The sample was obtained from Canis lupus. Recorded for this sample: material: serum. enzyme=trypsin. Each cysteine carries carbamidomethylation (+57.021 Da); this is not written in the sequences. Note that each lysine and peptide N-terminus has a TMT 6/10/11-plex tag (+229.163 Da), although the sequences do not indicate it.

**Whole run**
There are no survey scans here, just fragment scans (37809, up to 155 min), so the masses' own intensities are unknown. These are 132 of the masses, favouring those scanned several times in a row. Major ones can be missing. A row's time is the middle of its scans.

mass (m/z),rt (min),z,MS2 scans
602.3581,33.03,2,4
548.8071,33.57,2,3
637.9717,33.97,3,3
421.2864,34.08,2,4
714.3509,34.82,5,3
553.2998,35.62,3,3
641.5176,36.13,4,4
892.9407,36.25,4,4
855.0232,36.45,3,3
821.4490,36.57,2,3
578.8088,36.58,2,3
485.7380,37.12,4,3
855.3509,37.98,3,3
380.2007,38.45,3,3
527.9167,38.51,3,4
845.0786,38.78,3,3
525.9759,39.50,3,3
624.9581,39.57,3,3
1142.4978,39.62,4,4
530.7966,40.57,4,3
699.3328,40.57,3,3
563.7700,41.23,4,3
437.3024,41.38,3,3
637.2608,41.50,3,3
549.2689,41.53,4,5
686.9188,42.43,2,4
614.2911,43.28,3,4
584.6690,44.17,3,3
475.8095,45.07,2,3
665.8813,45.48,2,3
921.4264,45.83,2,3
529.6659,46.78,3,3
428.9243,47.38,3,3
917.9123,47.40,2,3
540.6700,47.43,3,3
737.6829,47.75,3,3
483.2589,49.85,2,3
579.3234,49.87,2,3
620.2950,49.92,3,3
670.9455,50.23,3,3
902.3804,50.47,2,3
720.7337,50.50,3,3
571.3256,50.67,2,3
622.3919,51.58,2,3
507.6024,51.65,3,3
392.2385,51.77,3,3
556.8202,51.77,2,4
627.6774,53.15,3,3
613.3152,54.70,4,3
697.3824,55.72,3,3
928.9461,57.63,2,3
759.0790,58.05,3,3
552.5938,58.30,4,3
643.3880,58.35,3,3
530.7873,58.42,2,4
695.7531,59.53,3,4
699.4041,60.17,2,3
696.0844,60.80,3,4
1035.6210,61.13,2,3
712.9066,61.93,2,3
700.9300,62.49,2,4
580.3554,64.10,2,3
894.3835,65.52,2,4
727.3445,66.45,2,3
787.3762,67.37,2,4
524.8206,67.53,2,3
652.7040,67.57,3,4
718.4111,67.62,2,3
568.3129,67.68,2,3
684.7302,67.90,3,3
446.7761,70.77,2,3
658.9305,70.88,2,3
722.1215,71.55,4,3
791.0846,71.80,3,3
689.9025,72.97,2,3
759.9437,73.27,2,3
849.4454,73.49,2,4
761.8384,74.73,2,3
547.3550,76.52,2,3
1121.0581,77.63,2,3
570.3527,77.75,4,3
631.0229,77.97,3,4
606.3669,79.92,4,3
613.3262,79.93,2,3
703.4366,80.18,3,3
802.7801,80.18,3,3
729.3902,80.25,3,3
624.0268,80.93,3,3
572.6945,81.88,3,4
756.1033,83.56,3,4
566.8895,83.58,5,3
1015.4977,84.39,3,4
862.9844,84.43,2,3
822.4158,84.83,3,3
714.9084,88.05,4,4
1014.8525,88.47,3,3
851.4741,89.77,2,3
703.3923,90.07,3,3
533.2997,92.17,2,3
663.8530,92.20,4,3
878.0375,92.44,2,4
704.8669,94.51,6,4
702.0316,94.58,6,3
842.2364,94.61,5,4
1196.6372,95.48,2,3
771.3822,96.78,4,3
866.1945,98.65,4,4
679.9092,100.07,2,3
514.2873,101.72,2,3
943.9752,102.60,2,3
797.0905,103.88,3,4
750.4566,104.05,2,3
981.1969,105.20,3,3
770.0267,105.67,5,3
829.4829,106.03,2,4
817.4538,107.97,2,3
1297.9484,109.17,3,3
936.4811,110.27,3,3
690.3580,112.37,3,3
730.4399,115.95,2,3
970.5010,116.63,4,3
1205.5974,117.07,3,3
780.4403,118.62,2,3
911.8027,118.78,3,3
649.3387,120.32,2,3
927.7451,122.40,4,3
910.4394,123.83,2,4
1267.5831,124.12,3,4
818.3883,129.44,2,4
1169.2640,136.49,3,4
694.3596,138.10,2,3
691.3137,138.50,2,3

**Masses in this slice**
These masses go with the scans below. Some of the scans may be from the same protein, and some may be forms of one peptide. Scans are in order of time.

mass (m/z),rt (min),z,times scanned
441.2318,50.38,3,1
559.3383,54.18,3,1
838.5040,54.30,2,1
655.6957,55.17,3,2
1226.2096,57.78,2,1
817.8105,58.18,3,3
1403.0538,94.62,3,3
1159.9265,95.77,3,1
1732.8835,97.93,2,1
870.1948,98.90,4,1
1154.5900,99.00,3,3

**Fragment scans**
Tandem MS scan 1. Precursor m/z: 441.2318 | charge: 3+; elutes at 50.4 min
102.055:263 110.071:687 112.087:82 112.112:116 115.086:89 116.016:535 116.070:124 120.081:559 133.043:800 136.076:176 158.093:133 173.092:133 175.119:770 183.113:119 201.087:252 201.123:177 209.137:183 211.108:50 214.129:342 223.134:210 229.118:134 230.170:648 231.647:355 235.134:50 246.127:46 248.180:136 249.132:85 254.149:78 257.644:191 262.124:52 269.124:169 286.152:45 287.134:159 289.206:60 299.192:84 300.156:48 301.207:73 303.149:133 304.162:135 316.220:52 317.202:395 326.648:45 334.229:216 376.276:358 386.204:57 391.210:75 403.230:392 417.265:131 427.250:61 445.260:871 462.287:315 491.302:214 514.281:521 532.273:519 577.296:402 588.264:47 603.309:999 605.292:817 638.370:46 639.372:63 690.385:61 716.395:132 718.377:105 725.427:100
Matches: {"SQCLAEVER via the M+1 peak": 0.99}
Explained peaks: 175.119 (y1) | 304.162 (y2) | 403.230 (y3) | 532.273 (y4) | 603.309 (y5) | 716.395 (y6) | 317.202 (b1) | 445.260 (b2) | 605.292 (b3) | 718.377 (b4) | 158.093 (y1-17) | 286.152 (y2-18) | 287.134 (y2-17) | 386.204 (y3-17) | 427.250 (b2-18) | 588.264 (b3-17) | 289.206 (a1) | 417.265 (a2) | 577.296 (a3) | 690.385 (a4) | 173.092 (internal AE-28) | 201.087 (internal AE) | 201.123 (internal EV-28) | 211.108 (internal EV-18) | 229.118 (internal EV) | 300.156 (internal AEV) | 102.055 (imm E) | 112.087 (imm R-17) | 133.043 (imm C(cam)) | 230.170 (intact tag)

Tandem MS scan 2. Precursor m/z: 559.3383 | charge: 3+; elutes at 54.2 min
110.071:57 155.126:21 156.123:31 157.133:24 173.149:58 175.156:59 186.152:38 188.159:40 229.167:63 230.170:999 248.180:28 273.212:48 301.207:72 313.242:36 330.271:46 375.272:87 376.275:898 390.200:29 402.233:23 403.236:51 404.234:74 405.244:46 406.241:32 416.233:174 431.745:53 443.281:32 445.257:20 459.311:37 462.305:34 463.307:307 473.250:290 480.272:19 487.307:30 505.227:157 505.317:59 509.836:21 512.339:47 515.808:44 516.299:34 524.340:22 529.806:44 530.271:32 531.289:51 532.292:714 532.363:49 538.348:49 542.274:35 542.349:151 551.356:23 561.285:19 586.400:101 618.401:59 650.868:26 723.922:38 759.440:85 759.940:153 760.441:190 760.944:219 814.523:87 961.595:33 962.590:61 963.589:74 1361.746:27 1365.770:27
Matches: {"CDKPVLEK": 0.99}
Explained peaks: 376.275 (y1) | 505.317 (y2) | 618.401 (y3) | 814.523 (y5) | 390.200 (b1) | 505.227 (b2) | 431.745 (b3(2+)) | 480.272 (b4(2+)) | 529.806 (b5(2+)) | 650.868 (b7(2+)) | 487.307 (y2-18) | 230.170 (intact tag)

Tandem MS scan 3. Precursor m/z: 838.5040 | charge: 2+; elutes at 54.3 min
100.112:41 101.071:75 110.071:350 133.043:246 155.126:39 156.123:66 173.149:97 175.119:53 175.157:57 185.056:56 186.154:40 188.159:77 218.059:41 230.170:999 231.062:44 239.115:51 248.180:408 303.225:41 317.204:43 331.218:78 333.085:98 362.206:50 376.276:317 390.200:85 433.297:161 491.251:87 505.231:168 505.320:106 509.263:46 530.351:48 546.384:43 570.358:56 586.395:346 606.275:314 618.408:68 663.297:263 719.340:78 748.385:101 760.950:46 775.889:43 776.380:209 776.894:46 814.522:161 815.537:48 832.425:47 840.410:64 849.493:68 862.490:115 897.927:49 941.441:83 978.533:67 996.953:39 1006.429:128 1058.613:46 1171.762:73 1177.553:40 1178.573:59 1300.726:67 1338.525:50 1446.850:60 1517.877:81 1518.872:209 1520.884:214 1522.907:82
Same neutral mass as scan 2, at another charge and at about the same time. Shared peaks include that scan's b1, b2, y1, y2, y3 and y5.
Matches: {"CDKPVLEK": 0.98}
Explained peaks: 376.276 (y1) | 505.320 (y2) | 618.408 (y3) | 814.522 (y5) | 1171.762 (y6) | 586.395 (y6(2+)) | 390.200 (b1) | 505.231 (b2) | 862.490 (b3) | 1058.613 (b5) | 1300.726 (b7) | 362.206 (a1) | 133.043 (imm C(cam)) | 230.170 (intact tag)

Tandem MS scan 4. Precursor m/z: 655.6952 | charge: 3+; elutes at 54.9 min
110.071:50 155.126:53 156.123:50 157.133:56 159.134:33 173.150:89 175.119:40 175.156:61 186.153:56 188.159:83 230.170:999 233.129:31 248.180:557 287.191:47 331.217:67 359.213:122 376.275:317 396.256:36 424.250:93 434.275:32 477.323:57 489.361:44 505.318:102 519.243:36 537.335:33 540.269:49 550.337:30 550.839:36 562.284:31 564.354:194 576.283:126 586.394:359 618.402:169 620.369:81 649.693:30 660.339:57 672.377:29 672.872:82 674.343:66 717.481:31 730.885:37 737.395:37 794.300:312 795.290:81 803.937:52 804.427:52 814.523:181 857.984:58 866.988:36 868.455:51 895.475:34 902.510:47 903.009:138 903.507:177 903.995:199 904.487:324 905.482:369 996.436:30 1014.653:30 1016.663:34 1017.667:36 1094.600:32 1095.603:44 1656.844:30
Compared with scan 3, this peptide measures about 289.07 Da heavier. Recurring here: that scan's y1, y2, y3, y5 and y6(2+). Shifted by that mass: scan 3's b2 to 794.300 (b4 here).
Matches: {"ECCDKPVLEK": 0.99}
Explained peaks: 376.275 (y1) | 505.318 (y2) | 618.402 (y3) | 814.523 (y5) | 586.394 (y6(2+)) | 803.937 (y9(2+)) | 359.213 (b1) | 519.243 (b2) | 794.300 (b4) | 576.283 (b5(2+)) | 674.343 (b7(2+)) | 730.885 (b8(2+)) | 331.217 (a1) | 649.693 (p-18(3+)) | 230.170 (intact tag)

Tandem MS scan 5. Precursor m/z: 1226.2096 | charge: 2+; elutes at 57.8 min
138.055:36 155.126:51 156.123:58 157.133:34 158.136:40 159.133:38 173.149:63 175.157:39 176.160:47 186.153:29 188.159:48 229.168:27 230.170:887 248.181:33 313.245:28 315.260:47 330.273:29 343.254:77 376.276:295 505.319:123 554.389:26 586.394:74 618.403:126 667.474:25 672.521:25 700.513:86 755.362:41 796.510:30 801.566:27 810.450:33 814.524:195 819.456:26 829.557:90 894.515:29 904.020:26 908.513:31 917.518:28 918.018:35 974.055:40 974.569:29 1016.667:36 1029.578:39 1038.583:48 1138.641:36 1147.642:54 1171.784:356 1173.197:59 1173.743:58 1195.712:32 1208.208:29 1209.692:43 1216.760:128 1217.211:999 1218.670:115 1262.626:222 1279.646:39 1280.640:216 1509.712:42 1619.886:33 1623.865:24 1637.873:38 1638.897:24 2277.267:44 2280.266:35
Matches: not identified

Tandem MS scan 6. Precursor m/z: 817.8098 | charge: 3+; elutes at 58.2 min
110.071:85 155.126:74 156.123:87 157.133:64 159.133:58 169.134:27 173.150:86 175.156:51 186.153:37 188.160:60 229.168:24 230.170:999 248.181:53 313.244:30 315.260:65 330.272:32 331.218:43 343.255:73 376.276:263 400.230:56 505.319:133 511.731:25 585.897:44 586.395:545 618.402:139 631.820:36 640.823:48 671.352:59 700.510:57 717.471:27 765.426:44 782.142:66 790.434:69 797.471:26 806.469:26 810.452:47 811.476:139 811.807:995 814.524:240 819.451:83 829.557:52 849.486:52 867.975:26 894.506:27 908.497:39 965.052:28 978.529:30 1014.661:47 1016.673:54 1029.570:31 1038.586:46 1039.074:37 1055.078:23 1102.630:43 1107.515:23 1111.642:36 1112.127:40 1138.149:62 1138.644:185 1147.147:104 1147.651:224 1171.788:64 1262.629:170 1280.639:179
Matches: unidentified

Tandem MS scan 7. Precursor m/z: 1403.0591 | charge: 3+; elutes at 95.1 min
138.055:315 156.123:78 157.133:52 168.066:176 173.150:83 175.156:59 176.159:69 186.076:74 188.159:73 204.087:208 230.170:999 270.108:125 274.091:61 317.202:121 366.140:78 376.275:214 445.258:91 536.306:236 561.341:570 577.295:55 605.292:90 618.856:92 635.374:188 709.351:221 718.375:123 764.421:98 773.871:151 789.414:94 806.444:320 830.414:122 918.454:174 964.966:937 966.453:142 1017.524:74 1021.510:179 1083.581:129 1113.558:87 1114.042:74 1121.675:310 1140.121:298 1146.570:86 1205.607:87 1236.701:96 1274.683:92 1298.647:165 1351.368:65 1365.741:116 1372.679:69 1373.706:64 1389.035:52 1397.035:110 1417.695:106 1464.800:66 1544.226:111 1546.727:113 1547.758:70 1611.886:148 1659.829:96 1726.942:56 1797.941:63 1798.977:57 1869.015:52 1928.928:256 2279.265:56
Matches: {"SQCLAEVERDELPGDLPSLAADFVEDKEVCK": 0.99}
Explained peaks: 376.275 (y1) | 536.306 (y2) | 635.374 (y3) | 764.421 (y4) | 1121.675 (y5) | 561.341 (y5(2+)) | 1236.701 (y6) | 618.856 (y6(2+)) | 1365.741 (y7) | 1464.800 (y8) | 1611.886 (y9) | 806.444 (y9(2+)) | 1797.941 (y11) | 1083.581 (y15(2+)) | 1140.121 (y16(2+)) | 1274.683 (y19(2+)) | 317.202 (b1) | 445.258 (b2) | 605.292 (b3) | 718.375 (b4) | 789.414 (b5) | 918.454 (b6) | 1017.524 (b7) | 1146.570 (b8) | 1417.695 (b10) | 709.351 (b10(2+)) | 1546.727 (b11) | 773.871 (b11(2+)) | 1659.829 (b12) | 830.414 (b12(2+)) | 1928.928 (b15) | 964.966 (b15(2+)) | 1021.510 (b16(2+)) | 1113.558 (b18(2+)) | 1205.607 (b20(2+)) | 1298.647 (b22(2+)) | 577.295 (a3) | 270.108 (internal PGD) | 230.170 (intact tag)

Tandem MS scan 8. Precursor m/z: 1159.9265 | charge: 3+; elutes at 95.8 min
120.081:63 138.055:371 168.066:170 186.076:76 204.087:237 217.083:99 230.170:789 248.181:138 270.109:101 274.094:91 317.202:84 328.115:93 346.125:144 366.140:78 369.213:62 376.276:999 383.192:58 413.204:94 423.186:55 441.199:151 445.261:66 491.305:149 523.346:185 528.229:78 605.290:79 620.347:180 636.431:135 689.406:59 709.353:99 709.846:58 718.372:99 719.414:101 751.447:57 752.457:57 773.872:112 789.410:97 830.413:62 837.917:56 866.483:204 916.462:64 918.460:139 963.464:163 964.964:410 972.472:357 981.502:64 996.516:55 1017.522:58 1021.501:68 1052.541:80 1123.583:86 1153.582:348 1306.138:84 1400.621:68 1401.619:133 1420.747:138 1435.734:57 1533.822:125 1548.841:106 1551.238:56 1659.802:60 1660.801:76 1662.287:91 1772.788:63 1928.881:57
Matches: {"SQCLAEVERDELP(ox)GDLPSLAADFVEDK": 0.40, "SQCLAEVERDELPGDLP(ox)SLAADFVEDK": 0.30, "other": 0.30}
Explained peaks (first sequence): 376.276 (y1) | 491.305 (y2) | 620.347 (y3) | 719.414 (y4) | 866.483 (y5) | 981.502 (y6) | 1052.541 (y7) | 1123.583 (y8) | 1420.747 (y11) | 1533.822 (y12) | 317.202 (b1) | 445.261 (b2) | 605.290 (b3) | 718.372 (b4) | 789.410 (b5) | 918.460 (b6) | 1017.522 (b7) | 709.353 (b10(2+)) | 773.872 (b11(2+)) | 1659.802 (b12) | 830.413 (b12(2+)) | 369.213 (internal PSLA) | 383.192 (internal GDLP) | 413.204 (internal ELP(ox)G) | 120.081 (imm F) | 230.170 (intact tag) | 1660.801 (b12 isotope)

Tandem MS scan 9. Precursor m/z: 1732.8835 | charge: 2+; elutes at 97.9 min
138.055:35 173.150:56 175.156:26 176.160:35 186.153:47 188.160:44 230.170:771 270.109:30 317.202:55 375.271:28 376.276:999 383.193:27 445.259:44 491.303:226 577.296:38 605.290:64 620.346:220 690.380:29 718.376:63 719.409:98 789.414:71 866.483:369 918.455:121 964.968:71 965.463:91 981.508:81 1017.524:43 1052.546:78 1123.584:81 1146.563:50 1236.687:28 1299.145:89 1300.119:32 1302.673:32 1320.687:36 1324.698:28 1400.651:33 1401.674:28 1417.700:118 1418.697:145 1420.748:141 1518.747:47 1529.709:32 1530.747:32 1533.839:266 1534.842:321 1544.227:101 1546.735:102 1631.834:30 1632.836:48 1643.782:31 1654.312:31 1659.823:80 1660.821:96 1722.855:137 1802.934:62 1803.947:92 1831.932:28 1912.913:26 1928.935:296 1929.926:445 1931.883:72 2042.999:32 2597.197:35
Matches: {"SQCLAEVERDELPGDLPSLAADFVEDK via the M+3 peak": 0.99}
Explained peaks: 376.276 (y1) | 491.303 (y2) | 620.346 (y3) | 719.409 (y4) | 866.483 (y5) | 981.508 (y6) | 1052.546 (y7) | 1123.584 (y8) | 1420.748 (y11) | 1533.839 (y12) | 1802.934 (y15) | 317.202 (b1) | 445.259 (b2) | 605.290 (b3) | 718.376 (b4) | 789.414 (b5) | 918.455 (b6) | 1017.524 (b7) | 1146.563 (b8) | 1302.673 (b9) | 1417.700 (b10) | 1546.735 (b11) | 1659.823 (b12) | 1928.935 (b15) | 964.968 (b15(2+)) | 1631.834 (y13-17) | 1529.709 (b11-17) | 577.296 (a3) | 690.380 (a4) | 1518.747 (a11) | 1722.855 (p-17(2+)) | 270.109 (internal PGD) | 383.193 (internal LPGD) | 230.170 (intact tag) | 965.463 (b15(2+) isotope) | 1418.697 (b10 isotope) | 1534.842 (y12 isotope) | 1632.836 (y13-17 isotope) | 1660.821 (b12 isotope) | 1803.947 (y15 isotope) | 1929.926 (b15 isotope)

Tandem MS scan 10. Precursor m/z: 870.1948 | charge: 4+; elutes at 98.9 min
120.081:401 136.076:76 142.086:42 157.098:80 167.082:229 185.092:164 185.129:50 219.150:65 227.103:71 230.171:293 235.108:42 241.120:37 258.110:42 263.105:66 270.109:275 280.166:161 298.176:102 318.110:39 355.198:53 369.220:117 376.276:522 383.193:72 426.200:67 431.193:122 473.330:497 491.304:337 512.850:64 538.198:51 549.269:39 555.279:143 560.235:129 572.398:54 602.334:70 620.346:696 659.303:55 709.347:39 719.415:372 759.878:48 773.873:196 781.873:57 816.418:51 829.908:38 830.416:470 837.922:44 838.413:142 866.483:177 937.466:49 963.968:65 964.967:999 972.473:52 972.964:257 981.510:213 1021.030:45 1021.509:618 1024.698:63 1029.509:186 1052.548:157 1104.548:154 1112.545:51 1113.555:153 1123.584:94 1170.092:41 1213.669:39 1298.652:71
Matches: {"SQCLAEVERDELP(ox)GDLPSLAADFVEDK": 0.30, "SQCLAEVERDELPGDLP(ox)SLAADFVEDK": 0.10, "other": 0.60}
Explained peaks (first sequence): 376.276 (y1) | 491.304 (y2) | 620.346 (y3) | 719.415 (y4) | 866.483 (y5) | 981.510 (y6) | 1052.548 (y7) | 1123.584 (y8) | 709.347 (b10(2+)) | 773.873 (b11(2+)) | 830.416 (b12(2+)) | 972.964 (b15(2+)) | 1029.509 (b16(2+)) | 602.334 (y3-18) | 816.418 (y13-17(2+)) | 1112.545 (b18-18(2+)) | 157.098 (internal PS-28) | 167.082 (internal PS-18) | 185.092 (internal PS) | 185.129 (internal LA) | 235.108 (internal DF-28) | 258.110 (internal AAD) | 263.105 (internal DF) | 280.166 (internal LPS-18) | 298.176 (internal LPS) | 383.193 (internal GDLP) | 555.279 (internal PSLAAD) | 120.081 (imm F) | 230.171 (intact tag)

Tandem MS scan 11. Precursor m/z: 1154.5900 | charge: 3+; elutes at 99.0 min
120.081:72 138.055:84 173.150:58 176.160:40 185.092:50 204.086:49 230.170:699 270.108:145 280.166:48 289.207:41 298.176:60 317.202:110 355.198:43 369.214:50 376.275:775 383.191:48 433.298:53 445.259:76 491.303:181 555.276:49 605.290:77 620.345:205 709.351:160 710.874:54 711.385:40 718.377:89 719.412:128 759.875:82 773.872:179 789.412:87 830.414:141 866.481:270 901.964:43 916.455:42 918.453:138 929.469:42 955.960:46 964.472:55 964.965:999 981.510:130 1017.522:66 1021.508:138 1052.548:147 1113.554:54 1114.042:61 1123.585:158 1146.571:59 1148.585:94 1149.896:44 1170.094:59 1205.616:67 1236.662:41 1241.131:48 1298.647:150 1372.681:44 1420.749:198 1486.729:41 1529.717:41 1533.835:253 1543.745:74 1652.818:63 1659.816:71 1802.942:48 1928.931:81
Relative to scan 7, this peptide measures about 745.41 Da lighter. Shared peaks include scan 7's b12(2+), b15, b15(2+), b16(2+), b18(2+), b20(2+), b22(2+) and y1. Shifted by that mass, divided by the ion's charge: scan 7's y6 to 491.303 (y2 here), y7 to 620.345 (y3 here), y9 to 866.481 (y5 here), y11 to 1052.548 (y7 here), y15(2+) to 710.874 (y11(2+) here).
Matches: {"SQCLAEVERDELPGDLPSLAADFVEDK": 0.99}
Explained peaks: 376.275 (y1) | 491.303 (y2) | 620.345 (y3) | 719.412 (y4) | 866.481 (y5) | 981.510 (y6) | 1052.548 (y7) | 1123.585 (y8) | 1236.662 (y9) | 1420.749 (y11) | 710.874 (y11(2+)) | 1533.835 (y12) | 1802.942 (y15) | 901.964 (y15(2+)) | 1372.681 (y23(2+)) | 317.202 (b1) | 445.259 (b2) | 605.290 (b3) | 718.377 (b4) | 789.412 (b5) | 918.453 (b6) | 1017.522 (b7) | 1146.571 (b8) | 709.351 (b10(2+)) | 773.872 (b11(2+)) | 1659.816 (b12) | 830.414 (b12(2+)) | 1928.931 (b15) | 964.965 (b15(2+)) | 1021.508 (b16(2+)) | 1113.554 (b18(2+)) | 1170.094 (b19(2+)) | 1205.616 (b20(2+)) | 1241.131 (b21(2+)) | 1298.647 (b22(2+)) | 1543.745 (b26(2+)) | 964.472 (y6-17) | 1529.717 (b11-17) | 955.960 (b15-18(2+)) | 289.207 (a1) | 1148.585 (p-18(3+)) | 185.092 (internal PS) | 270.108 (internal PGD) | 280.166 (internal LPS-18) | 298.176 (internal LPS) | 369.214 (internal PSLA) | 383.191 (internal LPGD) | 555.276 (internal PSLAAD) | 120.081 (imm F) | 230.170 (intact tag)

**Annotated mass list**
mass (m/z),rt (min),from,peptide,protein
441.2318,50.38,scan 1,SQCLAEVER via the M+1 peak,ALB
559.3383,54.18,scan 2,CDKPVLEK,ALB
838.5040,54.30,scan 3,CDKPVLEK,ALB
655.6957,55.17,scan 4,ECCDKPVLEK,ALB
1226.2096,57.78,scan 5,unassigned,-
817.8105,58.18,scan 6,unassigned,-
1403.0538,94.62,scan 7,SQCLAEVERDELPGDLPSLAADFVEDKEVCK,ALB
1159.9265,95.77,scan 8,SQCLAEVERDELP(ox)GDLPSLAADFVEDK (only a guess),"ALB, if the peptide is right"
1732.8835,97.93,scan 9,SQCLAEVERDELPGDLPSLAADFVEDK via the M+3 peak,ALB
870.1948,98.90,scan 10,SQCLAEVERDELP(ox)GDLPSLAADFVEDK (only a guess),"ALB, if the peptide is right"
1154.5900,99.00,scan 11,SQCLAEVERDELPGDLPSLAADFVEDK,ALB

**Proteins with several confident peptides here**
- Scans 1, 2, 3, 4, 7, 9 and 11: 5 peptides of Albumin (ALB, P49822). These scans cover residues 301-341 of its 608 residues. Scans 8 and 10 may belong here too.